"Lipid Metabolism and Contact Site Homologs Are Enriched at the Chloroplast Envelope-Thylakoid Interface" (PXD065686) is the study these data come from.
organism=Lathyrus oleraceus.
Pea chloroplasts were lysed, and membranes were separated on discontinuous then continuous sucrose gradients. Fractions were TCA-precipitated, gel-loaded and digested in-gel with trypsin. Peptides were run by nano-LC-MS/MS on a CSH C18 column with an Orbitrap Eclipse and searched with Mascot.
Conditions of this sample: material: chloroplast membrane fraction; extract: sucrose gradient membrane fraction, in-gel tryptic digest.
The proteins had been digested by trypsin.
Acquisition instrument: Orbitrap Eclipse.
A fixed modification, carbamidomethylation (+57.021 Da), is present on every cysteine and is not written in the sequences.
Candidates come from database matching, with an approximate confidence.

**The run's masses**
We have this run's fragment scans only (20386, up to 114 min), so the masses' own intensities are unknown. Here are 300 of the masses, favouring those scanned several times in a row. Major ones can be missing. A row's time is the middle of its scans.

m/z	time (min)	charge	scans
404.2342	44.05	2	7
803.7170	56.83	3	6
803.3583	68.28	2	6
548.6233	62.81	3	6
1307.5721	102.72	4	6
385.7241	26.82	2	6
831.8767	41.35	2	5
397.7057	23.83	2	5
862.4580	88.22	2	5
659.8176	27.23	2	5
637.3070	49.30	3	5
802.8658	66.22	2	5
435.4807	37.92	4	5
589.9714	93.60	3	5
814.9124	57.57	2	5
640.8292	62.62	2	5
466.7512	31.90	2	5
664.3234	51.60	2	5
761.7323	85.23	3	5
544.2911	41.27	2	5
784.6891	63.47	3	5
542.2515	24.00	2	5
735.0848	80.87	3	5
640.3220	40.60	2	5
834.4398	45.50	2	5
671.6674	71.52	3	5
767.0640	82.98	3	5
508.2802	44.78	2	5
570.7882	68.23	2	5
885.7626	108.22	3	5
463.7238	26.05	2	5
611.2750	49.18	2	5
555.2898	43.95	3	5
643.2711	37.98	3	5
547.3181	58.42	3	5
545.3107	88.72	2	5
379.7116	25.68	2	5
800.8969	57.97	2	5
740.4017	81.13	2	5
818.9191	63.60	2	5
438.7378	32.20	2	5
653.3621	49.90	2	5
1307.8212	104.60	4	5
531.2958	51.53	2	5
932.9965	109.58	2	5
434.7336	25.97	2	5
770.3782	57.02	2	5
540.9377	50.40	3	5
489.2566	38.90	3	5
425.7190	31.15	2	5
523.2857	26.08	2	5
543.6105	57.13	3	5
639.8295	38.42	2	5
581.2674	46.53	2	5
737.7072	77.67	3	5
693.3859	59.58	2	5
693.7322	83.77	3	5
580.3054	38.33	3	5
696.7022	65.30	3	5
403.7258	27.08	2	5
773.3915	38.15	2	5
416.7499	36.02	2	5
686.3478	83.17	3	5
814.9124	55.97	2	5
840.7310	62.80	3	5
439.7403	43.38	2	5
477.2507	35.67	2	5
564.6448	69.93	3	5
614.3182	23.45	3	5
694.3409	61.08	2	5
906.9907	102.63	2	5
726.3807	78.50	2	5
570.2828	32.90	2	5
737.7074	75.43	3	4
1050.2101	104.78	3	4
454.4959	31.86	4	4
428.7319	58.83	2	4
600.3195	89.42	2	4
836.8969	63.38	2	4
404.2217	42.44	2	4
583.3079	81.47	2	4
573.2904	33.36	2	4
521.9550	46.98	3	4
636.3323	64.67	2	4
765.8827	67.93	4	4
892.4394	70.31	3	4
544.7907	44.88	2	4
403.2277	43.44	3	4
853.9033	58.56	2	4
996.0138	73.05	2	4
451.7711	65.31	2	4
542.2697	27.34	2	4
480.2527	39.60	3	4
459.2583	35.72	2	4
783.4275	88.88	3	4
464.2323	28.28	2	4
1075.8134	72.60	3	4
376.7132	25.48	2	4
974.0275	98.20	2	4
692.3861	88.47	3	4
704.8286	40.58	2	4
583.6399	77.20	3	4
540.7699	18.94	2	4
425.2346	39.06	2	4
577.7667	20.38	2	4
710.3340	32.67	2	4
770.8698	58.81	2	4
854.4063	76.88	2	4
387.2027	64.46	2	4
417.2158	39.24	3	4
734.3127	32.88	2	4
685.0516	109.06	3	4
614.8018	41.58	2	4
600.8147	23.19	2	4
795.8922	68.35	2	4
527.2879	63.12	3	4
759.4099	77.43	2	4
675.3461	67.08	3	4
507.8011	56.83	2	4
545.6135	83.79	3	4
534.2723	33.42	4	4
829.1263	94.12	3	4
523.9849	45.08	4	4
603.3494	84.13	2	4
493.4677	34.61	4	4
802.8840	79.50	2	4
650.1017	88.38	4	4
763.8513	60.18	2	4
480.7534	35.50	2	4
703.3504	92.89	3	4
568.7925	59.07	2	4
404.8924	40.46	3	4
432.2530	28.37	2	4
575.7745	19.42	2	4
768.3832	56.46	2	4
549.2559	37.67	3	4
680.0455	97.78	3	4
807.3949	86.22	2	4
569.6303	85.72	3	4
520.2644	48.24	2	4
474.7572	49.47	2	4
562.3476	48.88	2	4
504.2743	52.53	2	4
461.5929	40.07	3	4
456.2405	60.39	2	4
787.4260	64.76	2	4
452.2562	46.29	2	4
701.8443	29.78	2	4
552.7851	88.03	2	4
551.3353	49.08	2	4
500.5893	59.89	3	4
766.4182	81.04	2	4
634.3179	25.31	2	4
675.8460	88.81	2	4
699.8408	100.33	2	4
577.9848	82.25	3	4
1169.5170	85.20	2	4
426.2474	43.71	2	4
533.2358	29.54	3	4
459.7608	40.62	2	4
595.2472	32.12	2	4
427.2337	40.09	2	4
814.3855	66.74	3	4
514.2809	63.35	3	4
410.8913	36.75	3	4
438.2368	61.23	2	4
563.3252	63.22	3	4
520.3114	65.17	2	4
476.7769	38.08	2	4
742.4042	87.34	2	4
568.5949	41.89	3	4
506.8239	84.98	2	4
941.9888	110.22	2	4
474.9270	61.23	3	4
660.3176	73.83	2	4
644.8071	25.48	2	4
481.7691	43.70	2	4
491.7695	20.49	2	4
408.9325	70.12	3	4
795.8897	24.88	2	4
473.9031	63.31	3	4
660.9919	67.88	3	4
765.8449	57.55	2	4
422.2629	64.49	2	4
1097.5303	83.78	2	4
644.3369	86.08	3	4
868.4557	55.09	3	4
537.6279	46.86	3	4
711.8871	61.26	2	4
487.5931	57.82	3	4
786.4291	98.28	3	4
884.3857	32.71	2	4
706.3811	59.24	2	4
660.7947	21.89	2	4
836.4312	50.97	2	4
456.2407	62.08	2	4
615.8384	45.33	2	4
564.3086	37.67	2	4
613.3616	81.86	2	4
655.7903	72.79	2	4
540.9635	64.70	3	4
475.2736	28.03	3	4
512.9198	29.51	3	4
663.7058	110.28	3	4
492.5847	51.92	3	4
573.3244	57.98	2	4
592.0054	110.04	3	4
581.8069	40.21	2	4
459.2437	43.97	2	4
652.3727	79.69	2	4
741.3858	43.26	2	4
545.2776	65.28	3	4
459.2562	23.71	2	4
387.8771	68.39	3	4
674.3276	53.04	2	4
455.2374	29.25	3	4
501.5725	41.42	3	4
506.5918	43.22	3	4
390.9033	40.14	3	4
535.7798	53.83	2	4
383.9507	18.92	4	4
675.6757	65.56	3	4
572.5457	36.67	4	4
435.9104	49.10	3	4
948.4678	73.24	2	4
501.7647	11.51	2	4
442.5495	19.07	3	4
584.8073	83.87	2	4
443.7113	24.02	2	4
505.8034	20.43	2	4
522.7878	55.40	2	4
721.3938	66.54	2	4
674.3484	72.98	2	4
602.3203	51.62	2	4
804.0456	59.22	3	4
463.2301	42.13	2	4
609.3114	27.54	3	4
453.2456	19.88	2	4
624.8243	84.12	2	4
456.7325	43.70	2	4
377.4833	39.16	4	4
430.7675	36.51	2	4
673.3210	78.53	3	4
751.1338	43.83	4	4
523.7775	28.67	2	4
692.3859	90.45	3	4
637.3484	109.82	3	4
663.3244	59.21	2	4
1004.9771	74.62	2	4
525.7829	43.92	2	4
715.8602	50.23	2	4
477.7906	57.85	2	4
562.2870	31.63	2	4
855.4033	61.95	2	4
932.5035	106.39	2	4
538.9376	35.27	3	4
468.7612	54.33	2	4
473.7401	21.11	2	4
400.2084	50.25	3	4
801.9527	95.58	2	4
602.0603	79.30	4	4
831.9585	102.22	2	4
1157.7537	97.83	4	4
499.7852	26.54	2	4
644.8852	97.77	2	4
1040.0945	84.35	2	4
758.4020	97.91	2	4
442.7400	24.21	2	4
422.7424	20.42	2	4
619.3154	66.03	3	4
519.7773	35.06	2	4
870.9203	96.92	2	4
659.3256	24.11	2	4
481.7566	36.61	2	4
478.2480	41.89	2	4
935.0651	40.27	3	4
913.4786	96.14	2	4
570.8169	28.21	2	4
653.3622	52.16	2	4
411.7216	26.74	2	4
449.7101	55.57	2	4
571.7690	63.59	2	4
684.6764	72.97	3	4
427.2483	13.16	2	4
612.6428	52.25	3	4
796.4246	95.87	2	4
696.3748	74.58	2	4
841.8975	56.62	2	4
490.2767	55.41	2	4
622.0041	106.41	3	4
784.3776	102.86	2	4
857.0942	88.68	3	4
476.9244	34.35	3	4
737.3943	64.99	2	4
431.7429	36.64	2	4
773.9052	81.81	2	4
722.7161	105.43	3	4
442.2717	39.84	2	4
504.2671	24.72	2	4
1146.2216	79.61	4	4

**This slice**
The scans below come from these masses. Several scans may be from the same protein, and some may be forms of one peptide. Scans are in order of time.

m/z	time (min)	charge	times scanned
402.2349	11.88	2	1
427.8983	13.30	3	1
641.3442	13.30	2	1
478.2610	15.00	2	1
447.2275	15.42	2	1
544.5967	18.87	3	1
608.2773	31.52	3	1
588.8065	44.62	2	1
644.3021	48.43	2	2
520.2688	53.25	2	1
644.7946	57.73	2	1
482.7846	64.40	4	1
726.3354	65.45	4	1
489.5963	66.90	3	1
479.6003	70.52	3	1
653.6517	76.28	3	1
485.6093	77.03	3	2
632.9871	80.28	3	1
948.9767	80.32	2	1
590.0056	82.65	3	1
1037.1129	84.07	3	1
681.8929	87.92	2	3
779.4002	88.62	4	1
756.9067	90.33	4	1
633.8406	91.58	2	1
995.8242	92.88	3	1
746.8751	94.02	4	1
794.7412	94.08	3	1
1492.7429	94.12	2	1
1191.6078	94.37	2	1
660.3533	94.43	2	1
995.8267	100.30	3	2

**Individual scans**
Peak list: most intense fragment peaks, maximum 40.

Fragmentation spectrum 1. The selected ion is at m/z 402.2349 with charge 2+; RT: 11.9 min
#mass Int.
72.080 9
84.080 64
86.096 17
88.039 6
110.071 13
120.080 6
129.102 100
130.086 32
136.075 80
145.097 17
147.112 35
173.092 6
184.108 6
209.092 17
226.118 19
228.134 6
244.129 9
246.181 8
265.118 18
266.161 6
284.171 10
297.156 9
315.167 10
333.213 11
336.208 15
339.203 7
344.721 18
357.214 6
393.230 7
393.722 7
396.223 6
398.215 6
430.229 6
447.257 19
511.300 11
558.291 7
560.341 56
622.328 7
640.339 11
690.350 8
Fragment ions: y1+ 147.112, y2+ 246.181, y3+ 333.213, y4+ 447.257, y5+ 560.341, y6++ 344.721, b2+ 244.129, b3+ 357.214, b5+ 558.291, y1-H2O+ 129.102, y1-NH3+ 130.086, y4-NH3+ 430.229, y6-NH3++ 336.208, b2-H2O+ 226.118, b3-H2O+ 339.203, a1+ 88.039, parent-H2O++ 393.230, parent-NH3++ 393.722, internal LN 228.134, internal LNS-H2O 297.156, internal LNS 315.167, V immonium 72.080, K-NH3 immonium 84.080, L/I immonium 86.096
Sequence: DKLNSVK
Posterior probability: 99%
Source protein: ATP synthase subunit b', chloroplastic (KIW84_020201, A0A9D5B718)

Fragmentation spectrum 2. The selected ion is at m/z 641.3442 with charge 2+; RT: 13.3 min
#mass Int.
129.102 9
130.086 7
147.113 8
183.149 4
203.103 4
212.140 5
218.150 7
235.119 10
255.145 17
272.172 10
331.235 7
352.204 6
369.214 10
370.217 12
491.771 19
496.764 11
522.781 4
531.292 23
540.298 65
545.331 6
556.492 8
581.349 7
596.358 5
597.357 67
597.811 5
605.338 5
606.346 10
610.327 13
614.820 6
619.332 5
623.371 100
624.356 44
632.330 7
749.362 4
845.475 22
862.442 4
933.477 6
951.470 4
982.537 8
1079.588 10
Fragment ions: y1+ 147.113, y2+ 218.150, y3+ 331.235, y5+ 545.331, y8+ 845.475, y9+ 982.537, y9++ 491.771, y10+ 1079.588, y10++ 540.298, b2+ 203.103, y1-H2O+ 129.102, y1-NH3+ 130.086, y10-H2O++ 531.292
Sequence: TTPHGKDVDLAK
Posterior probability: 99%
Source protein: Short-chain dehydrogenase TIC 32, chloroplastic (TIC32, Q6RVV4)

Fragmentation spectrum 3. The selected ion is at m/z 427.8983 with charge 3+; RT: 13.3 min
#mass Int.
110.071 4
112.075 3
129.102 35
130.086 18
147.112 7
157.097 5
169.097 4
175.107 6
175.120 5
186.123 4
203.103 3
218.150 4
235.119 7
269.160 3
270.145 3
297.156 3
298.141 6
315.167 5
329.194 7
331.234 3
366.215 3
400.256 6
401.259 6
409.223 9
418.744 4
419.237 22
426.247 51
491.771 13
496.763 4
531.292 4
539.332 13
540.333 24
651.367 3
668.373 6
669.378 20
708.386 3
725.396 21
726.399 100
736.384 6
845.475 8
Same neutral mass as scan 2, at another charge and at about the same time. Recurring here: scan 2's b2+, y1+, y2+, y3+, y8+ and y9++.
Fragment ions: y1+ 147.112, y2+ 218.150, y3+ 331.234, y8+ 845.475, y9++ 491.771, b2+ 203.103, y1-H2O+ 129.102, y1-NH3+ 130.086, y10-H2O++ 531.292, a2+ 175.107, H immonium 110.071
Sequence: TTPHGKDVDLAK
Posterior probability: 99%
Source protein: Short-chain dehydrogenase TIC 32, chloroplastic (TIC32, Q6RVV4)
Probably co-isolated: KGELPPGR, charge 2, m/z 427.25; its peaks: y1+ 175.120, b2+ 186.123, b3+ 315.167, y3+ 329.194, y4+ 426.247, y5+ 539.332, y6+ 668.373, y7+ 725.396

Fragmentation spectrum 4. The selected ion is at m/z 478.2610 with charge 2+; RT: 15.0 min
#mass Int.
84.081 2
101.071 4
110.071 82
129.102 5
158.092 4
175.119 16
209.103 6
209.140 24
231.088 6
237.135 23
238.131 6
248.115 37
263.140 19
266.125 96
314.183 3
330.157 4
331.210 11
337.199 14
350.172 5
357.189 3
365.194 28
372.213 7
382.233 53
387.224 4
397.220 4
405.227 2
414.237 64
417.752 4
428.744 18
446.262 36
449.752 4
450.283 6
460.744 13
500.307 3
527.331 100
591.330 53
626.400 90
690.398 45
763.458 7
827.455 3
Fragment ions: y1+ 175.119, y3+ 331.210, y5+ 591.330, y6+ 690.398, y7+ 827.455, y7++ 414.237, y8++ 449.752, b3+ 266.125, b4+ 365.194, y1-NH3+ 158.092, y3-NH3+ 314.183, y5-CH4SO+ 527.331, y6-CH4SO+ 626.400, y7-CH4SO+ 763.458, y7-CH4SO++ 382.233, y8-CH4SO++ 417.752, b3-H2O+ 248.115, a2+ 101.071, a3+ 238.131, a4+ 337.199, parent-CH4SO++ 446.262, internal AH 209.103, internal HV-CO 209.140, internal HV 237.135, H immonium 110.071
Sequence: GAHVIM[Oxidation]GVR
Posterior probability: 99%
Source protein: Short-chain dehydrogenase TIC 32, chloroplastic (TIC32, Q6RVV4)

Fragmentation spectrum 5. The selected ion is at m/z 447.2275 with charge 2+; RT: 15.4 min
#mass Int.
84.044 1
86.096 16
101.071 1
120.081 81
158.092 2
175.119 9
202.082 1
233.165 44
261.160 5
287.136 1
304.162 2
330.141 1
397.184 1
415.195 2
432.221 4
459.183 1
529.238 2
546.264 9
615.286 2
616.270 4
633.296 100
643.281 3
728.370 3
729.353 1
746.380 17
Fragment ions: y1+ 175.119, y2+ 304.162, y3+ 432.221, y4+ 546.264, y5+ 633.296, y6+ 746.380, b2+ 261.160, y1-NH3+ 158.092, y2-NH3+ 287.136, y3-NH3+ 415.195, y4-NH3+ 529.238, y5-H2O+ 615.286, y5-NH3+ 616.270, y6-H2O+ 728.370, y6-NH3+ 729.353, a2+ 233.165, internal SN 202.082, internal SNQ 330.141, internal SNQE 459.183, E-H2O immonium 84.044, L/I immonium 86.096, Q immonium 101.071, F immonium 120.081
Sequence: FLSNQER
Posterior probability: 99%
Source protein: Protein Ycf2 (ycf2, A0A0F6NGE9)

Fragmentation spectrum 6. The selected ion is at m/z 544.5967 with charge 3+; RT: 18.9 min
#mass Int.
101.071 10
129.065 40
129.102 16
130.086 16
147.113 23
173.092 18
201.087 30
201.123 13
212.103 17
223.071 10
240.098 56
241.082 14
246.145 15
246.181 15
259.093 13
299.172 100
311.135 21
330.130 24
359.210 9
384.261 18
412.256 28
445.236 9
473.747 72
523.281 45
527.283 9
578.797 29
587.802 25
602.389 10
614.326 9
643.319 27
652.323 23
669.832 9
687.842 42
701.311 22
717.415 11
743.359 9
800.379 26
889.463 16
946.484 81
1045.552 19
Fragment ions: y1+ 147.113, y2+ 246.181, y5+ 602.389, y6+ 717.415, y6++ 359.210, y8+ 889.463, y8++ 445.236, y9+ 946.484, y9++ 473.747, y10+ 1045.552, y10++ 523.281, y11++ 587.802, y12++ 652.323, y13++ 687.842, y1-H2O+ 129.102, y1-NH3+ 130.086, y11-H2O++ 578.797, y12-H2O++ 643.319, y14-NH3++ 743.359, b2-H2O+ 240.098, b2-NH3+ 241.082, b3-H2O+ 311.135, internal AE-CO 173.092, internal AE 201.087, internal EE 259.093, internal AEE 330.130, Q immonium 101.071
Sequence: EQAEEVGGDDKEVVK
Posterior probability: 99%
Source protein: Magnesium-protoporphyrin IX methyltransferase C-terminal domain-containing protein (KIW84_071032, A0A9D4VH96)

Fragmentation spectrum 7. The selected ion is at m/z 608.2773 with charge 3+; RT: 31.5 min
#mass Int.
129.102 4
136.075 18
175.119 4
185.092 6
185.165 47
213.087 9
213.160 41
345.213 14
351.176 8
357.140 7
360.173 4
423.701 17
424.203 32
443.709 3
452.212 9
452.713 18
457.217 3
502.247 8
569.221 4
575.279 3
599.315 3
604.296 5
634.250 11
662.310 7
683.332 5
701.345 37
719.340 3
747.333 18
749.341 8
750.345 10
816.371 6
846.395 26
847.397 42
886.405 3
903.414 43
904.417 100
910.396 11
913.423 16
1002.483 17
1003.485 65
Fragment ions: y3+ 345.213, y6+ 604.296, y7+ 701.345, y7++ 351.176, y8+ 816.371, y9+ 913.423, y9++ 457.217, b5+ 634.250, b6+ 747.333, b7+ 910.396, y1-H2O+ 129.102, y7-H2O+ 683.332, b7-CH4SO+ 846.395, a6+ 719.340, internal DPSG 357.140, internal PDPSGD 569.221, Y immonium 136.075
Sequence: KENM[Oxidation]DIYPDPSGDPTK
Posterior probability: 90%
Source protein: AT1G65230-like protein (KIW84_033412, A0A9D4XWK2)

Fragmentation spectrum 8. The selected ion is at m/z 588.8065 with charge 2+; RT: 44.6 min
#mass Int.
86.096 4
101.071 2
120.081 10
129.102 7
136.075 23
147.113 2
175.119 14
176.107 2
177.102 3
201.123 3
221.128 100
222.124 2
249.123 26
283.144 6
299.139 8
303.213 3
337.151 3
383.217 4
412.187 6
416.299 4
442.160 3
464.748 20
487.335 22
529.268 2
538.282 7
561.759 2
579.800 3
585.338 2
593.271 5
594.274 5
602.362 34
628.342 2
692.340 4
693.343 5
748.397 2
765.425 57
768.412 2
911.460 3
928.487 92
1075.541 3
Fragment ions: y1+ 175.119, y2+ 303.213, y3+ 416.299, y4+ 487.335, y5+ 602.362, y6+ 765.425, y6++ 383.217, y7+ 928.487, y7++ 464.748, y8++ 538.282, b2+ 249.123, b3+ 412.187, y5-NH3+ 585.338, y6-NH3+ 748.397, y7-NH3+ 911.460, a2+ 221.128, parent-H2O++ 579.800, internal YYD 442.160, L/I immonium 86.096, F immonium 120.081, Y immonium 136.075
Sequence: TFYYDALKR
Posterior probability: 99%
Source protein: Magnesium-protoporphyrin IX methyltransferase C-terminal domain-containing protein (KIW84_071032, A0A9D4VH96)

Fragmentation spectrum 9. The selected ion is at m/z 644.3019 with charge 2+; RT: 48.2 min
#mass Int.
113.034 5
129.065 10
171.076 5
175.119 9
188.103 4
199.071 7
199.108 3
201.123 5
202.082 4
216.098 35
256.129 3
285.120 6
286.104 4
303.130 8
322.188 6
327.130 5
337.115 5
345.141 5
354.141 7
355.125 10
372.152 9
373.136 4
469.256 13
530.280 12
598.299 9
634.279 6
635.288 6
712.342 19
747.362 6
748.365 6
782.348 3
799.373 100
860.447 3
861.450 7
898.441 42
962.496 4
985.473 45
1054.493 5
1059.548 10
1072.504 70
Fragment ions: y1+ 175.119, y2+ 322.188, y3+ 469.256, y4+ 598.299, y5+ 712.342, y6+ 799.373, y7+ 898.441, y8+ 985.473, y9+ 1072.504, b2+ 216.098, b3+ 303.130, y6-NH3+ 782.348, y9-H2O+ 1054.493, b2-NH3+ 199.071, b3-H2O+ 285.120, b3-NH3+ 286.104, b4-H2O+ 372.152, b4-NH3+ 373.136, a2+ 188.103, internal NS 202.082
Sequence: TNSSVSNEFFR
Posterior probability: 99%
Source protein: Protein Ycf2 (ycf2, A0A0F6NGE9)

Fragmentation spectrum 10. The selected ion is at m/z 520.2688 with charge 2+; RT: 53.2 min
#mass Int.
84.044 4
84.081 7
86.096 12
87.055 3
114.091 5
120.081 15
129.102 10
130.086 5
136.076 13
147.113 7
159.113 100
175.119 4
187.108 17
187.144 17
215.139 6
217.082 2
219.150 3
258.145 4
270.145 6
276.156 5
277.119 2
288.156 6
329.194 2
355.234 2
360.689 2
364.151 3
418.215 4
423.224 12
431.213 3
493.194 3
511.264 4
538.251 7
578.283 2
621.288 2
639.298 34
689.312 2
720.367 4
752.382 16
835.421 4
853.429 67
Fragment ions: y1+ 147.113, y2+ 276.156, y3+ 423.224, y4+ 538.251, y5+ 639.298, y6+ 752.382, y7+ 853.429, b2+ 187.108, b3+ 288.156, y1-H2O+ 129.102, y1-NH3+ 130.086, y2-H2O+ 258.145, y5-H2O+ 621.288, y7-H2O+ 835.421, y7-H2O++ 418.215, b3-H2O+ 270.145, a2+ 159.113, parent-H2O++ 511.264, internal TL-CO 187.144, internal TL 215.139, internal TD 217.082, internal FE 277.119, internal TDF 364.151, internal TLTD 431.213, internal TDFE 493.194, E-H2O immonium 84.044, K-NH3 immonium 84.081, L/I immonium 86.096, F immonium 120.081
Sequence: SVTLTDFEK
Posterior probability: 99%
Source protein: Obg-like ATPase 1 (KIW84_044067, A0A9D5ASJ5)

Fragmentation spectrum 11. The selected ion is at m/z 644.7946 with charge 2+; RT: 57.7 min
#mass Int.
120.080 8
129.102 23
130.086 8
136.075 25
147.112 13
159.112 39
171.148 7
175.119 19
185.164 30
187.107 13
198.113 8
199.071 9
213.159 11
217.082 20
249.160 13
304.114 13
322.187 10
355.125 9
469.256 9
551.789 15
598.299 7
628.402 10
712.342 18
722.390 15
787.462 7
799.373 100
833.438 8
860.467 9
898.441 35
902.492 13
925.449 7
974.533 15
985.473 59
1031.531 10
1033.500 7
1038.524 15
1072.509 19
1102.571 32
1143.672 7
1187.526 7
Against scan 9, this peptide measures about 0.99 Da heavier. The peaks in common include scan 9's y2+, y3+, y4+, y5+, y6+, y7+, y8+ and y9+. Shifted by that mass: scan 9's b2+ to 217.082, b3+ to 304.114.
Fragment ions: y1+ 175.119, y2+ 322.187, y3+ 469.256, y4+ 598.299, y5+ 712.342, y6+ 799.373, y7+ 898.441, y8+ 985.473, y9+ 1072.509, y10+ 1187.526, b2+ 217.082, b3+ 304.114, b2-H2O+ 199.071, internal SV-CO 159.112, internal SV 187.107, F immonium 120.080
Sequence: TN[Deamidated]SSVSNEFFR
Posterior probability: 99%
Source protein: Protein Ycf2 (ycf2, A0A0F6NGE9)

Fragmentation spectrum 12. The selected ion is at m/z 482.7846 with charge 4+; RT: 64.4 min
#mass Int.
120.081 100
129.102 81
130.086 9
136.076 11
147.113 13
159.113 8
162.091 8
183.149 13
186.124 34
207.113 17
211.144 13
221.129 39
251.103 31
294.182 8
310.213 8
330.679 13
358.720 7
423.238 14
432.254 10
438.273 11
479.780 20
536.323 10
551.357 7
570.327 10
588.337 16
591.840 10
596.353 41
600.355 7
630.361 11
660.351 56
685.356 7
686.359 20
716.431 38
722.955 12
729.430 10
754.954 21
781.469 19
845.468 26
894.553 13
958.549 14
Fragment ions: y5+ 660.351, y5++ 330.679, y7+ 845.468, y7++ 423.238, y8+ 958.549, y8++ 479.780, y9++ 536.323, y10++ 600.355, y13++ 754.954, b6+ 630.361, b7+ 729.430, y5-CH4SO+ 596.353, y7-CH4SO+ 781.469, y8-CH4SO+ 894.553, y10-NH3++ 591.840, y13-CH4SO++ 722.955, a2+ 207.113, internal PL-CO 183.149, internal GK 186.124, internal PL 211.144, internal PLV 310.213, internal PLVQ 438.273, internal PLVQI 551.357, F immonium 120.081
Sequence: FSGKPLVQILGKPM[Oxidation]IQR
Posterior probability: 90%
Source protein: 3-deoxy-manno-octulosonate cytidylyltransferase (KIW84_056404, A0A9D5AMJ8)

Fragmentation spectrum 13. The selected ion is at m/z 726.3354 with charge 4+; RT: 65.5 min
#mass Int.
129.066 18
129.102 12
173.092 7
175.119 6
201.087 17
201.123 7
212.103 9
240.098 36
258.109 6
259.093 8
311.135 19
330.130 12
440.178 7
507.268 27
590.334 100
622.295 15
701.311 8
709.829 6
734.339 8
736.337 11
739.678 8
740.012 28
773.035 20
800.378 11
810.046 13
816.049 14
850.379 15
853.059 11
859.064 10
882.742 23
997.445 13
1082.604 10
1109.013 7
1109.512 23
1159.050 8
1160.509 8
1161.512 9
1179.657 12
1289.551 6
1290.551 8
Fragment ions: y1+ 175.119, y4+ 507.268, y5+ 622.295, y6+ 736.337, y7+ 850.379, y8+ 997.445, y9+ 1160.509, y10+ 1289.551, y19++ 1109.013, y19+++ 739.678, b2+ 258.109, b2-H2O+ 240.098, b3-H2O+ 311.135, b4-H2O+ 440.178, b14-H2O++ 734.339, internal AEE 330.130, y9+ iso1 1161.512, y10+ iso1 1290.551
Sequence: EQAEEVGGDDKEVVKEYFNNN[Deamidated]GFQR
Posterior probability: 90%
Source protein: Magnesium-protoporphyrin IX methyltransferase C-terminal domain-containing protein (KIW84_071032, A0A9D4VH96)

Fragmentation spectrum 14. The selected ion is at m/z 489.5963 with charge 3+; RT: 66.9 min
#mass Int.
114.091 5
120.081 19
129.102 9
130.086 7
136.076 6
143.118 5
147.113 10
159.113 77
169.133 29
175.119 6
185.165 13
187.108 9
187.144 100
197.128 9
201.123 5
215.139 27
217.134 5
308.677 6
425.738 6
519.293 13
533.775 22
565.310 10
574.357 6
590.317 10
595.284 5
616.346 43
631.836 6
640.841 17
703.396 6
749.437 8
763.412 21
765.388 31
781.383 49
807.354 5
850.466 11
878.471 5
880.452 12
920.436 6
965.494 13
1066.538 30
Relative to scan 10, this peptide measures about 427.24 Da heavier. The peaks in common include scan 10's b2+ and y1+. Moved by the same mass: scan 10's y2+ to 703.396 (y6+ here), y3+ to 850.466 (y7+ here), y4+ to 965.494 (y8+ here), y5+ to 1066.538 (y9+ here).
Fragment ions: y1+ 147.113, y5+ 574.357, y6+ 703.396, y7+ 850.466, y7++ 425.738, y8+ 965.494, y9+ 1066.538, y9++ 533.775, y10++ 590.317, y11++ 640.841, b2+ 187.108, y1-H2O+ 129.102, y1-NH3+ 130.086, y11-H2O++ 631.836, b11-H2O++ 595.284, a2+ 159.113, F immonium 120.081
Sequence: SVTLTDFEKDAIK
Posterior probability: 99%
Source protein: Obg-like ATPase 1 (KIW84_044067, A0A9D5ASJ5)

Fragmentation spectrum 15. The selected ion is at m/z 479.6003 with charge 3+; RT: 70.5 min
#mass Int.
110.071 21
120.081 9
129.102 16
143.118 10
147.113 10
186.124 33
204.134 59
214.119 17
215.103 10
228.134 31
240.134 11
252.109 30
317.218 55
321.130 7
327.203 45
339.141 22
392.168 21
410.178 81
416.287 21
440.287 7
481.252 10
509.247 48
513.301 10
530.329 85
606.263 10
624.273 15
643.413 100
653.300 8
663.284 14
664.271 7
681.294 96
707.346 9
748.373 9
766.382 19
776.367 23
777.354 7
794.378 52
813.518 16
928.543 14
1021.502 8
Fragment ions: y1+ 147.113, y2+ 204.134, y3+ 317.218, y4+ 416.287, y5+ 530.329, y6+ 643.413, y8+ 813.518, y9+ 928.543, b2+ 252.109, b3+ 339.141, b4+ 410.178, b5+ 509.247, b6+ 624.273, b7+ 681.294, b8+ 794.378, b10+ 1021.502, y1-H2O+ 129.102, y2-H2O+ 186.124, y5-NH3+ 513.301, b3-H2O+ 321.130, b4-H2O+ 392.168, b6-H2O+ 606.263, b7-H2O+ 663.284, b7-NH3+ 664.271, b8-H2O+ 776.367, b8-NH3+ 777.354, a5+ 481.252, a7+ 653.300, a8+ 766.382, internal NV 214.119, internal VN[Deamidated] 215.103, internal IN 228.134, internal INV 327.203, internal LINV 440.287, H immonium 110.071
Sequence: HNSAVN[Deamidated]GLINVIGK
Posterior probability: 99%
Source protein: Short-chain dehydrogenase TIC 32, chloroplastic (TIC32, Q6RVV4)

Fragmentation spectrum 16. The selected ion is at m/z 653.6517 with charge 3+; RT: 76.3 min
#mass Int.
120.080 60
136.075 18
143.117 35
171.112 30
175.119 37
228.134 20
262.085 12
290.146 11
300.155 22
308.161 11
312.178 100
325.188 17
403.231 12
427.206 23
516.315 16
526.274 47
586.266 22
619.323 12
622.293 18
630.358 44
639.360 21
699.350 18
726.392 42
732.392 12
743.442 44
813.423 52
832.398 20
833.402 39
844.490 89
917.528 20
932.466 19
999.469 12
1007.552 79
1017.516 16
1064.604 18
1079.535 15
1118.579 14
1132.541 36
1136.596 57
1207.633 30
Fragment ions: y1+ 175.119, y2+ 312.178, y3+ 427.206, y4+ 526.274, y5+ 639.360, y6+ 726.392, y7+ 813.423, y9+ 1017.516, y10+ 1132.541, b3+ 325.188, b5+ 586.266, b6+ 699.350, y11-NH3++ 622.293, b3-NH3+ 308.161, internal LN 228.134, internal NM[Oxidation] 262.085, F immonium 120.080
Sequence: NPLNM[Oxidation]IQN[Deamidated]GFSSIVDHR
Posterior probability: 98%
Source protein: Protein Ycf2 (ycf2, A0A0F6NGE9)

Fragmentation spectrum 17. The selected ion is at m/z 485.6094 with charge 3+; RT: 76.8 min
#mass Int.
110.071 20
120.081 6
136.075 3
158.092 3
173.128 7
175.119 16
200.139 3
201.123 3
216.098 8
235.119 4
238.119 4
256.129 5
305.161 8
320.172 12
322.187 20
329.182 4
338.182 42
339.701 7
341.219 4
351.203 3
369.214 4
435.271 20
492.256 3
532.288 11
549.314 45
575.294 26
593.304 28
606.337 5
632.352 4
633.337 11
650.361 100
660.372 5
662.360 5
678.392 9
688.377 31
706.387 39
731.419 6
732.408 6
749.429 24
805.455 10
Fragment ions: y1+ 175.119, y2+ 322.187, y3+ 435.271, y4+ 549.314, y5+ 650.361, y6+ 749.429, b2+ 201.123, b3+ 338.182, b5+ 492.256, b6+ 593.304, b7+ 706.387, b8+ 805.455, y1-NH3+ 158.092, y2-NH3+ 305.161, y4-NH3+ 532.288, y5-H2O+ 632.352, y5-NH3+ 633.337, y6-H2O+ 731.419, y6-NH3+ 732.408, b3-H2O+ 320.172, b6-H2O+ 575.294, b7-H2O+ 688.377, a2+ 173.128, a7+ 678.392, internal TN 216.098, internal HP 235.119, internal PGT-H2O 238.119, internal PGT 256.129, internal TNL 329.182, internal PGTI 369.214, H immonium 110.071, F immonium 120.081
Sequence: SLHPGTIVTNLFR
Posterior probability: 99%
Source protein: Short-chain dehydrogenase TIC 32, chloroplastic (TIC32, Q6RVV4)

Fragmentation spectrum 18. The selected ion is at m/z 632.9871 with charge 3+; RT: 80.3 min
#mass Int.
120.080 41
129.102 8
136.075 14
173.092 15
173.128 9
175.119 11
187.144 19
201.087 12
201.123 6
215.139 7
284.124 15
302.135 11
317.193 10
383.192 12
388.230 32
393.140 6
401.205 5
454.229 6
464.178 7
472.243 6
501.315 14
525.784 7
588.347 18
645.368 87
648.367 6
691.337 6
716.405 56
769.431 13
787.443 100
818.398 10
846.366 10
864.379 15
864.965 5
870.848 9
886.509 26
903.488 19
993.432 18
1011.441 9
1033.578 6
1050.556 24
Fragment ions: y1+ 175.119, y3+ 317.193, y4+ 388.230, y5+ 501.315, y6+ 588.347, y7+ 645.368, y8+ 716.405, y9+ 787.443, y10+ 886.509, y11+ 1033.578, b2+ 201.087, b3+ 302.135, b4+ 401.205, b5+ 472.243, b8+ 864.379, b9+ 1011.441, y9-H2O+ 769.431, b3-H2O+ 284.124, b4-H2O+ 383.192, b5-H2O+ 454.229, b8-H2O+ 846.366, b9-H2O+ 993.432, a2+ 173.092, internal TV-CO 173.128, internal TV 201.123, internal YND 393.140, internal AYND 464.178, F immonium 120.080, Y immonium 136.075
Sequence: AETVAYNDFVAAGSLAAAR
Posterior probability: 99%
Source protein: Obg-like ATPase 1 (KIW84_044067, A0A9D5ASJ5)

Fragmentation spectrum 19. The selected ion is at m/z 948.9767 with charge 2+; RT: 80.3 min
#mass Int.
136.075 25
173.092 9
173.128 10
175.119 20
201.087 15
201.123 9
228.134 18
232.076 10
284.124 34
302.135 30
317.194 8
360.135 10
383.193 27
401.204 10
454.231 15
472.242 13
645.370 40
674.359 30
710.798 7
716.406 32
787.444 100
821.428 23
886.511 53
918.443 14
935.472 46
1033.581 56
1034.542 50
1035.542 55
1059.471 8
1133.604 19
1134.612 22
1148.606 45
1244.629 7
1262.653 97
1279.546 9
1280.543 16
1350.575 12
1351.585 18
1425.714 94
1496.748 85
Same neutral mass as scan 18, at another charge and at about the same time. Shared peaks include that scan's b5+, y1+, y3+, y7+, y8+, y9+, y10+ and y11+.
Fragment ions: y1+ 175.119, y3+ 317.194, y7+ 645.370, y8+ 716.406, y9+ 787.444, y10+ 886.511, y11+ 1033.581, y12+ 1148.606, y13+ 1262.653, y14+ 1425.714, y15+ 1496.748, b2+ 201.087, b3+ 302.135, b4+ 401.204, b5+ 472.242, b3-H2O+ 284.124, b4-H2O+ 383.193, b5-H2O+ 454.231, a2+ 173.092, internal TV-CO 173.128, internal TV 201.123, Y immonium 136.075
Sequence: AETVAYNDFVAAGSLAAAR
Posterior probability: 99%
Source protein: Obg-like ATPase 1 (KIW84_044067, A0A9D5ASJ5)
Probably co-isolated: VQSWYHEEGYACAQVVNFGNLNTR, charge 3, m/z 948.10; its peaks: b2+ 228.134, y6+ 674.359, y7+ 821.428, y8+ 935.472, y9+ 1034.542, y10+ 1133.604, b10+ 1279.546, b11+ 1350.575

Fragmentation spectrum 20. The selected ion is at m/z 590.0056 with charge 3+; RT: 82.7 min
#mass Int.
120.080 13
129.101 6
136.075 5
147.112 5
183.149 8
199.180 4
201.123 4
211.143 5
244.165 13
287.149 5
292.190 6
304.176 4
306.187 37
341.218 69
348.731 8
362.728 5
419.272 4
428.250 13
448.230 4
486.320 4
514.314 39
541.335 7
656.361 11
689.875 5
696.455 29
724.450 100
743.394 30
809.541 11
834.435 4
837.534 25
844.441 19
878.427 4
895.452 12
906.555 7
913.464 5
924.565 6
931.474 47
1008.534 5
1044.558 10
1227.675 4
Fragment ions: y1+ 147.112, y2+ 244.165, y3+ 341.218, y4+ 428.250, y5+ 541.335, y6+ 656.361, y7+ 743.394, y8+ 844.441, y9+ 931.474, y10+ 1044.558, b2+ 304.176, b4+ 514.314, b5++ 306.187, b6+ 724.450, b6++ 362.728, b7+ 837.534, b7++ 419.272, b8+ 924.565, b11+ 1227.675, y1-H2O+ 129.101, y9-H2O+ 913.464, b2-NH3+ 287.149, b8-H2O+ 906.555, a4+ 486.320, a6+ 696.455, a7+ 809.541, internal PL-CO 183.149, internal LS 201.123, internal PL 211.143, F immonium 120.080
Sequence: FRPLPLLSTSDLSPPK
Posterior probability: 99%
Source protein: Chloroplast phosphoenolpyruvate/phosphate translocator (KIW84_053379, A4UTS3)

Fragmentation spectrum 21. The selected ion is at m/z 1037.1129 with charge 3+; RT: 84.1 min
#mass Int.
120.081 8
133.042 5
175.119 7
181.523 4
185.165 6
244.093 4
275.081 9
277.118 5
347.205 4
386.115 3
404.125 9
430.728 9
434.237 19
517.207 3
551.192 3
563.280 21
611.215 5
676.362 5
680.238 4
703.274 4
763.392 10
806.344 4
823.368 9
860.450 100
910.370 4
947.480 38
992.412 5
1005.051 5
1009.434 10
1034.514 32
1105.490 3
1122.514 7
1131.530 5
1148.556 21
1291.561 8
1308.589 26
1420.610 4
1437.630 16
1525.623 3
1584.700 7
Fragment ions: y1+ 175.119, y3+ 347.205, y4+ 434.237, y5+ 563.280, y6+ 676.362, y7+ 763.392, y8+ 860.450, y8++ 430.728, y9+ 947.480, y10+ 1034.514, y11+ 1148.556, y12+ 1308.589, y13+ 1437.630, y14+ 1584.700, b7+ 823.368, b9+ 1009.434, b10+ 1122.514, b13+ 1525.623, y11-NH3+ 1131.530, y12-NH3+ 1291.561, y13-NH3+ 1420.610, b7-NH3+ 806.344, b9-NH3+ 992.412, b10-NH3+ 1105.490, a2+ 185.165, internal NE 244.093, internal CN 275.081, internal EF 277.118, internal CNE-H2O 386.115, internal CNE 404.125, internal ELCN 517.207, internal CNEF 551.192, F immonium 120.081, C(cam) immonium 133.042
Sequence: IVDSM[Oxidation]NFGELCNEFECNSSPSIESTAR
Posterior probability: 99%
Source protein: AT1G65230-like protein (KIW84_033412, A0A9D4XWK2)

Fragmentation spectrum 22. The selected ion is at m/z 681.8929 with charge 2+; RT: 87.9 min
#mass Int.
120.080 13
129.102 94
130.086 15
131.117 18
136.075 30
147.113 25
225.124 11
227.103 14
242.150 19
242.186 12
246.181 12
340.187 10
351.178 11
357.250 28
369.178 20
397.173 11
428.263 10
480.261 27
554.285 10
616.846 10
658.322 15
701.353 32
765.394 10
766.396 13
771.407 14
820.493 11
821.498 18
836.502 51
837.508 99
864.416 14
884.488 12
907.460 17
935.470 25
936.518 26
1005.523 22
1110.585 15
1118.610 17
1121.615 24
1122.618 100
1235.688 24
Fragment ions: y1+ 147.113, y2+ 246.181, y7+ 820.493, b2+ 242.186, b3+ 428.263, y1-H2O+ 129.102, y1-NH3+ 130.086, F immonium 120.080
Sequence: KLWDFSINLVK
Posterior probability: 90%
Source protein: Short-chain dehydrogenase TIC 32, chloroplastic (TIC32, Q6RVV4)
Probably co-isolated: RHPYFYAPELLYYANK, charge 3, m/z 682.35; its peaks: b4+ 554.285, y5+ 658.322, b5+ 701.353, y6+ 771.407, b6+ 864.416, y7+ 884.488, y9+ 1110.585

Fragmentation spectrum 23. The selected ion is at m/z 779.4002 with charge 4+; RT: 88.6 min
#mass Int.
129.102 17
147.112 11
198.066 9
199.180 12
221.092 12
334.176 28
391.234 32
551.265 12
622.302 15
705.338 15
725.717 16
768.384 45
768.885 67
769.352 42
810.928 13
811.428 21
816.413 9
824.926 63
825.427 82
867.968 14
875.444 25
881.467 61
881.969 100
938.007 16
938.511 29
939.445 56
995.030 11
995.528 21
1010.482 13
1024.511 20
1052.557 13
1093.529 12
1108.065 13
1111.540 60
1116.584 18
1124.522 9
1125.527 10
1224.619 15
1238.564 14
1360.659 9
Fragment ions: y1+ 147.112, y3+ 391.234, y4+ 551.265, y5+ 622.302, y8+ 939.445, y9+ 1010.482, y10+ 1124.522, y11+ 1238.564, b14++ 768.384, b15++ 824.926, b16++ 881.467, b17++ 938.007, b18++ 995.030, y1-H2O+ 129.102, y6-CH4SO+ 705.338, y8-CH4SO+ 875.444, b15-NH3++ 816.413, b14++ iso1 768.885, b15++ iso1 825.427, b16++ iso1 881.969, b17++ iso1 938.511, b18++ iso1 995.528, y10+ iso1 1125.527
Sequence: KFASEFNSSGRPLNILINNAGIM[Oxidation]ACPFK at M+2
Posterior probability: 90%
Source protein: Short-chain dehydrogenase TIC 32, chloroplastic (TIC32, Q6RVV4)

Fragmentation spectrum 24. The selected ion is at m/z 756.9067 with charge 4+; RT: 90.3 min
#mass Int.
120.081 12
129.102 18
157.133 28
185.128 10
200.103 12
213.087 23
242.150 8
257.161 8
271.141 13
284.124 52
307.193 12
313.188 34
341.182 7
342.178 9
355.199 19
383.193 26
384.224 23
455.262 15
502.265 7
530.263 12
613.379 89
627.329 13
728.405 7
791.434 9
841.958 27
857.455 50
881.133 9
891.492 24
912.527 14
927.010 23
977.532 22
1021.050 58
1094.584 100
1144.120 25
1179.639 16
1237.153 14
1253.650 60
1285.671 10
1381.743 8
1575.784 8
Fragment ions: y5+ 613.379, y5++ 307.193, y6+ 728.405, y8+ 912.527, y11+ 1253.650, y11++ 627.329, y12+ 1381.743, y14++ 791.434, y15++ 841.958, y16++ 891.492, y17++ 927.010, y18++ 977.532, y19++ 1021.050, y20++ 1094.584, y21++ 1144.120, y22++ 1179.639, y23++ 1237.153, y24++ 1285.671, y24+++ 857.455, y25+++ 881.133, b2+ 185.128, b3+ 313.188, b4+ 384.224, b5+ 455.262, y1-H2O+ 129.102, a2+ 157.133, internal QA 200.103, internal PD 213.087, internal LQ 242.150, internal QAA 271.141, internal APD 284.124, internal KPE 355.199, internal PDAV 383.193, internal PDAVF 530.263, F immonium 120.081
Sequence: ALQAAPDAVFSTAVTSLKPEDALDPNRVK
Posterior probability: 99%
Source protein: 3-deoxy-manno-octulosonate cytidylyltransferase (KIW84_056404, A0A9D5AMJ8)

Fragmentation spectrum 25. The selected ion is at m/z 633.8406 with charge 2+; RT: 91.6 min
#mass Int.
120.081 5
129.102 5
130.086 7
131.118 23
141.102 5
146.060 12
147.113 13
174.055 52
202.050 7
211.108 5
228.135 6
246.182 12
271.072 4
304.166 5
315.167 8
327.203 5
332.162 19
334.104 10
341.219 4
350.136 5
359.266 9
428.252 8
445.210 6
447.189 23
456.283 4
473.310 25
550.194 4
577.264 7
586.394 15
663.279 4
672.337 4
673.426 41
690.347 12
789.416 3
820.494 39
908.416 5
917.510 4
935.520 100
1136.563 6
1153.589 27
Against scan 22, this peptide measures about 96.10 Da lighter. Recurring here: that scan's y1+, y2+ and y7+. Moved by the same mass: scan 22's b3+ to 332.162 (b2+ here).
Fragment ions: y1+ 147.113, y2+ 246.182, y3+ 359.266, y4+ 473.310, y5+ 586.394, y6+ 673.426, y7+ 820.494, y8+ 935.520, y9+ 1153.589, b2+ 332.162, b3+ 447.189, b7+ 908.416, y1-H2O+ 129.102, y1-NH3+ 130.086, y4-NH3+ 456.283, y8-H2O+ 917.510, y9-NH3+ 1136.563, b5-H2O+ 663.279, a2+ 304.166, internal IN 228.135, internal SIN 315.167, internal NLV 327.203, internal W[Dioxidation]D 334.104, internal INL 341.219, internal DFS 350.136, internal SINL 428.252, F immonium 120.081
Sequence: LW[Dioxidation]DFSINLVK
Posterior probability: 90%
Source protein: Short-chain dehydrogenase TIC 32, chloroplastic (TIC32, Q6RVV4)

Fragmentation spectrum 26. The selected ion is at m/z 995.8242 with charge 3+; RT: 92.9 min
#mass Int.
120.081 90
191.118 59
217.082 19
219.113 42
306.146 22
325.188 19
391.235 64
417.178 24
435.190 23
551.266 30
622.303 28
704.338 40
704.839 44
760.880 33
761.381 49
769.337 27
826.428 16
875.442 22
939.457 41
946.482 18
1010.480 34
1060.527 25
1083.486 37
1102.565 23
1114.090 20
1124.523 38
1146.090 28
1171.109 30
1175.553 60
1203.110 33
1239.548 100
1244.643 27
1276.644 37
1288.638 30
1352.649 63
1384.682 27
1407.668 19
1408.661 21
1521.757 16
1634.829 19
Fragment ions: y3+ 391.235, y4+ 551.266, y5+ 622.303, y6+ 769.337, y9+ 1010.480, y10+ 1124.523, y11+ 1239.548, b2+ 219.113, b3+ 306.146, b4+ 435.190, b10+ 1083.486, b13+ 1407.668, b13++ 704.338, b14++ 760.880, y8-CH4SO+ 875.442, y9-CH4SO+ 946.482, y10-CH4SO+ 1060.527, y11-CH4SO+ 1175.553, y12-CH4SO+ 1288.638, b4-H2O+ 417.178, a2+ 191.118, internal SE 217.082, internal PLN 325.188, F immonium 120.081, b13++ iso1 704.839, b14++ iso1 761.381, b13+ iso1 1408.661
Sequence: FASEFNSSGRPLNILIN[Deamidated]NAGIM[Oxidation]ACPFK
Posterior probability: 95%
Source protein: Short-chain dehydrogenase TIC 32, chloroplastic (TIC32, Q6RVV4)

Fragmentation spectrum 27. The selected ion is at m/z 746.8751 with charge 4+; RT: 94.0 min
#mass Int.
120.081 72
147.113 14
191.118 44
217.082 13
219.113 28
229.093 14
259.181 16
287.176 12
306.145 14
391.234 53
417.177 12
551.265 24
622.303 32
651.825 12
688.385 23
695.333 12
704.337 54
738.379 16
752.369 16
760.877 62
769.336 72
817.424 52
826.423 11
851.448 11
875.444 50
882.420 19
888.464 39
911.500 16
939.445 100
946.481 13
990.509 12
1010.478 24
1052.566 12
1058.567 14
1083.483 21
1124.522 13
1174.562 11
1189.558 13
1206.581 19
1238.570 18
Against scan 26, this peptide measures about 0.98 Da lighter. Shared peaks include scan 26's b13++, b14++, y3+, y4+, y5+, y6+, y9+ and y10+. Shifted by that mass: scan 26's y11+ to 1238.570.
Fragment ions: y1+ 147.113, y3+ 391.234, y4+ 551.265, y5+ 622.303, y6+ 769.336, y7+ 882.420, y8+ 939.445, y9+ 1010.478, y10+ 1124.522, y11+ 1238.570, y26+++ 946.481, b2+ 219.113, b3+ 306.145, b10+ 1083.483, b13++ 704.337, b14++ 760.877, b15++ 817.424, y8-CH4SO+ 875.444, y11-CH4SO+ 1174.562, b4-H2O+ 417.177, b13-H2O++ 695.333, b14-NH3++ 752.369, a2+ 191.118, internal SE 217.082, internal NN 229.093, F immonium 120.081
Sequence: FASEFNSSGRPLNILINNAGIM[Oxidation]ACPFK
Posterior probability: 99%
Source protein: Short-chain dehydrogenase TIC 32, chloroplastic (TIC32, Q6RVV4)

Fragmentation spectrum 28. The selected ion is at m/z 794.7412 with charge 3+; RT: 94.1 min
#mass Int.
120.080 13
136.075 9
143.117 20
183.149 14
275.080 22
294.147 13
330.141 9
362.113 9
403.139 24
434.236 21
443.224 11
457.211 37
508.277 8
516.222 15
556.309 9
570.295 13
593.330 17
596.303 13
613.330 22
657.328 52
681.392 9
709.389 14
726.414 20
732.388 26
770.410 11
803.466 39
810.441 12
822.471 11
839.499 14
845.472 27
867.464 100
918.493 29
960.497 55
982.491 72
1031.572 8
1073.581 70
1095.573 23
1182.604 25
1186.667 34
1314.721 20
Fragment ions: y2+ 294.147, y3+ 457.211, y4+ 570.295, y5+ 657.328, y6+ 770.410, y7+ 867.464, y7++ 434.236, y8+ 982.491, y9+ 1095.573, y10+ 1182.604, b6+ 613.330, b7+ 726.414, b8+ 839.499, y5-CH4SO+ 593.330, y7-CH4SO+ 803.466, y8-CH4SO+ 918.493, y9-CH4SO+ 1031.572, b6-NH3+ 596.303, b7-NH3+ 709.389, b8-NH3+ 822.471, a2+ 143.117, internal NC 275.080, internal SQN 330.141, internal SNC 362.113, internal SQNL 443.224, Y immonium 136.075
Sequence: AVSQNLLLSNCSIDPISIYM[Oxidation]K
Posterior probability: 99%
Source protein: Protein Ycf2 (ycf2, A0A0F6NGE9)

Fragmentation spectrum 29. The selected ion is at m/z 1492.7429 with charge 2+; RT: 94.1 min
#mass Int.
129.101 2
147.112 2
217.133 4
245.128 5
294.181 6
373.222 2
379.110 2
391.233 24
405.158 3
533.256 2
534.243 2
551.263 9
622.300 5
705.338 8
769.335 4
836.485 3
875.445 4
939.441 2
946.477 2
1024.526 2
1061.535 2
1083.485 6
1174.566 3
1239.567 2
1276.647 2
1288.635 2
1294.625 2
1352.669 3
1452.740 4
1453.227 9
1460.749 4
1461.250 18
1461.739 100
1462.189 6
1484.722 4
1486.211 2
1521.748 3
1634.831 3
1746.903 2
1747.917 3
The same neutral mass as scan 27, at another charge and at about the same time. The peaks in common include that scan's b10+, y1+, y3+, y4+, y5+, y6+ and y8+.
Fragment ions: y1+ 147.112, y2+ 294.181, y3+ 391.233, y4+ 551.263, y5+ 622.300, y6+ 769.335, y8+ 939.441, b10+ 1083.485, b16+ 1746.903, y1-H2O+ 129.101, y3-H2O+ 373.222, y4-H2O+ 533.256, y6-CH4SO+ 705.338, y8-CH4SO+ 875.445, y9-CH4SO+ 946.477, y11-CH4SO+ 1174.566, internal M[Oxidation]AC 379.110, internal CPF 405.158, b16+ iso1 1747.917
Sequence: FASEFNSSGRPLNILINNAGIM[Oxidation]ACPFK
Posterior probability: 90%
Source protein: Short-chain dehydrogenase TIC 32, chloroplastic (TIC32, Q6RVV4)

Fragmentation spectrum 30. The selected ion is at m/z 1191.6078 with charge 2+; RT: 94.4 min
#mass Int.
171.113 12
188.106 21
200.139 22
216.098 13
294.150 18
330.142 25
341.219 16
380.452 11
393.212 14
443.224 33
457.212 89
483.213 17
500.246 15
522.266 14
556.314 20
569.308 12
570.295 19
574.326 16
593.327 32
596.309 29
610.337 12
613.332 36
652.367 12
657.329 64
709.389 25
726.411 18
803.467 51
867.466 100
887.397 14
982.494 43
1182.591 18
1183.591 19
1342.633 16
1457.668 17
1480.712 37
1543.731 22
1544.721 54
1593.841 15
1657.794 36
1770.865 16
Same neutral mass as scan 28, at another charge and at about the same time. The peaks in common include scan 28's b6+, b7+, y2+, y3+, y4+, y5+, y7+ and y8+.
Fragment ions: y2+ 294.150, y3+ 457.212, y4+ 570.295, y5+ 657.329, y7+ 867.466, y8+ 982.494, y11+ 1342.633, b2+ 171.113, b5+ 500.246, b6+ 613.332, b7+ 726.411, y3-CH4SO+ 393.212, y5-CH4SO+ 593.327, y7-CH4SO+ 803.467, b6-NH3+ 596.309, b7-NH3+ 709.389, internal SQ 216.098, internal SQN 330.142, internal NLL 341.219, internal SQNL 443.224, internal PISIY 574.326
Sequence: AVSQNLLLSNCSIDPISIYM[Oxidation]K
Posterior probability: 99%
Source protein: Protein Ycf2 (ycf2, A0A0F6NGE9)

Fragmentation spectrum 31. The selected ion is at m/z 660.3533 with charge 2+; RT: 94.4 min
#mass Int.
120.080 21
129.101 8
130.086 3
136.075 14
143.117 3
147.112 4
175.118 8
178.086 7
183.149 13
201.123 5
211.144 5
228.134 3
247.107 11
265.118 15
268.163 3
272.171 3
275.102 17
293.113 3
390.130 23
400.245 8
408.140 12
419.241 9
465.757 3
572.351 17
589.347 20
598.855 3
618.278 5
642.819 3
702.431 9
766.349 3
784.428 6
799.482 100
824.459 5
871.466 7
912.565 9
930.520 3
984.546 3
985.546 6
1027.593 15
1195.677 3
Fragment ions: y1+ 175.118, y2+ 272.171, y3+ 419.241, y5+ 589.347, y6+ 702.431, y7+ 799.482, y7++ 400.245, y8+ 912.565, y9+ 1027.593, b2+ 293.113, b3+ 408.140, b5+ 618.278, b2-H2O+ 275.102, b3-H2O+ 390.130, a2+ 265.118, internal LP-CO 183.149, internal LP 211.144, internal PIG 268.163, F immonium 120.080, Y immonium 136.075
Sequence: EYDLPIGIFPR
Posterior probability: 99%
Source protein: DUF538 family protein (KIW84_076771, A0A9D4W032)

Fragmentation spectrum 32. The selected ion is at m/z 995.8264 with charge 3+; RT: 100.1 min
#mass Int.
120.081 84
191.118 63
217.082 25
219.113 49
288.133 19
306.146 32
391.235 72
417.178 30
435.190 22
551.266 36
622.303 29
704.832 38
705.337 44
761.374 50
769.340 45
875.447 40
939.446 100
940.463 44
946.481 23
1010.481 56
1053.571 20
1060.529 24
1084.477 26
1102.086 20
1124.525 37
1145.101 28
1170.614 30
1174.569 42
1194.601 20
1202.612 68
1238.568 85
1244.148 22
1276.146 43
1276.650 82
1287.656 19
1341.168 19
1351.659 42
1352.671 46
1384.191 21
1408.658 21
The same precursor as scan 26, but 7 min later. A modification may sit on another residue here, which would move the fragments between the two sites. Recurring here: scan 26's b3+, b4+, y3+, y4+, y5+, y6+, y9+ and y10+.
Fragment ions: y3+ 391.235, y4+ 551.266, y5+ 622.303, y6+ 769.340, y8+ 939.446, y9+ 1010.481, y10+ 1124.525, y11+ 1238.568, y12+ 1351.659, y21++ 1145.101, y22++ 1202.612, y23++ 1276.146, y25++ 1384.191, b2+ 219.113, b3+ 306.146, b4+ 435.190, b10+ 1084.477, b13+ 1408.658, b13++ 704.832, b14++ 761.374, y6-CH4SO+ 705.337, y8-CH4SO+ 875.447, y9-CH4SO+ 946.481, y10-CH4SO+ 1060.529, y11-CH4SO+ 1174.569, y12-CH4SO+ 1287.656, y22-CH4SO++ 1170.614, y23-CH4SO++ 1244.148, b3-H2O+ 288.133, b4-H2O+ 417.178, a2+ 191.118, internal SE 217.082, F immonium 120.081, y23++ iso1 1276.650, y12+ iso1 1352.671
Sequence: FASEFN[Deamidated]SSGRPLNILINNAGIM[Oxidation]ACPFK
Posterior probability: 95%
Source protein: Short-chain dehydrogenase TIC 32, chloroplastic (TIC32, Q6RVV4)

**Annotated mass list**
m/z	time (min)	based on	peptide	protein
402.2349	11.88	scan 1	DKLNSVK	ATP synthase subunit b', chloroplastic (A0A9D5B718)
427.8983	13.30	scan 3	TTPHGKDVDLAK	TIC32
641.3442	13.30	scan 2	TTPHGKDVDLAK	TIC32
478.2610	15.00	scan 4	GAHVIM[Oxidation]GVR	TIC32
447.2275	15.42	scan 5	FLSNQER	ycf2
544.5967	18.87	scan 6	EQAEEVGGDDKEVVK	Magnesium-protoporphyrin IX methyltransferase C-terminal domain-containing protein (A0A9D4VH96)
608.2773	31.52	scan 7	KENM[Oxidation]DIYPDPSGDPTK	AT1G65230-like protein (A0A9D4XWK2)
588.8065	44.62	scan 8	TFYYDALKR	Magnesium-protoporphyrin IX methyltransferase C-terminal domain-containing protein (A0A9D4VH96)
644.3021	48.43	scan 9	TNSSVSNEFFR	ycf2
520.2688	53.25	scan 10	SVTLTDFEK	Obg-like ATPase 1 (A0A9D5ASJ5)
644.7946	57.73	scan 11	TN[Deamidated]SSVSNEFFR	ycf2
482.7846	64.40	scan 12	FSGKPLVQILGKPM[Oxidation]IQR	3-deoxy-manno-octulosonate cytidylyltransferase (A0A9D5AMJ8)
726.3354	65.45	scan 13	EQAEEVGGDDKEVVKEYFNNN[Deamidated]GFQR	Magnesium-protoporphyrin IX methyltransferase C-terminal domain-containing protein (A0A9D4VH96)
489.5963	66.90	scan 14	SVTLTDFEKDAIK	Obg-like ATPase 1 (A0A9D5ASJ5)
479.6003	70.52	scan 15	HNSAVN[Deamidated]GLINVIGK	TIC32
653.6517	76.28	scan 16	NPLNM[Oxidation]IQN[Deamidated]GFSSIVDHR	ycf2
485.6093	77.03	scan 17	SLHPGTIVTNLFR	TIC32
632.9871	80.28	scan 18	AETVAYNDFVAAGSLAAAR	Obg-like ATPase 1 (A0A9D5ASJ5)
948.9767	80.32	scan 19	AETVAYNDFVAAGSLAAAR	Obg-like ATPase 1 (A0A9D5ASJ5)
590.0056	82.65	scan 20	FRPLPLLSTSDLSPPK	Chloroplast phosphoenolpyruvate/phosphate translocator (A4UTS3)
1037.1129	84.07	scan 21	IVDSM[Oxidation]NFGELCNEFECNSSPSIESTAR	AT1G65230-like protein (A0A9D4XWK2)
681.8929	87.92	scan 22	KLWDFSINLVK	TIC32
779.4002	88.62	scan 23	KFASEFNSSGRPLNILINNAGIM[Oxidation]ACPFK at M+2	TIC32
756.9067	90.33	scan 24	ALQAAPDAVFSTAVTSLKPEDALDPNRVK	3-deoxy-manno-octulosonate cytidylyltransferase (A0A9D5AMJ8)
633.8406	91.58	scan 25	LW[Dioxidation]DFSINLVK	TIC32
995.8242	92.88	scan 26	FASEFNSSGRPLNILIN[Deamidated]NAGIM[Oxidation]ACPFK	TIC32
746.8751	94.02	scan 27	FASEFNSSGRPLNILINNAGIM[Oxidation]ACPFK	TIC32
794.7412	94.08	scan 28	AVSQNLLLSNCSIDPISIYM[Oxidation]K	ycf2
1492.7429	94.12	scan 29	FASEFNSSGRPLNILINNAGIM[Oxidation]ACPFK	TIC32
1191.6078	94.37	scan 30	AVSQNLLLSNCSIDPISIYM[Oxidation]K	ycf2
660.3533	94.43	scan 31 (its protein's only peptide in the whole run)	EYDLPIGIFPR	DUF538 family protein (A0A9D4W032) (rests on one peptide)
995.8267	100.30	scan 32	FASEFN[Deamidated]SSGRPLNILINNAGIM[Oxidation]ACPFK	TIC32

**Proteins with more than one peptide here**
- Scans 2, 3, 4, 15, 17, 22, 23, 25, 26, 27, 29 and 32: 8 peptides of Short-chain dehydrogenase TIC 32, chloroplastic (TIC32, Q6RVV4). These scans cover residues 54-62, 98-125, 228-254 and 292-314 of its 316 residues.
- Scans 5, 9, 11, 16, 28 and 30: 4 peptides of Protein Ycf2 (ycf2, A0A0F6NGE9). These scans cover residues 1445-1465, 1569-1585, 1743-1749 and 1753-1763 of its 1822 residues.
- Scans 6, 8 and 13: 3 peptides of Magnesium-protoporphyrin IX methyltransferase C-terminal domain-containing protein (KIW84_071032, A0A9D4VH96). These scans cover residues 87-111 and 257-265 of its 319 residues.
- Scans 7 and 21: 2 peptides of AT1G65230-like protein (KIW84_033412, A0A9D4XWK2). These scans cover residues 107-133 and 288-303 of its 336 residues.
- Scans 10, 14, 18 and 19: 3 peptides of Obg-like ATPase 1 (KIW84_044067, A0A9D5ASJ5). These scans cover residues 232-244 and 374-392 of its 418 residues.
- Scans 12 and 24: 2 peptides of 3-deoxy-manno-octulosonate cytidylyltransferase (KIW84_056404, A0A9D5AMJ8). These scans cover residues 70-86 and 169-197 of its 302 residues.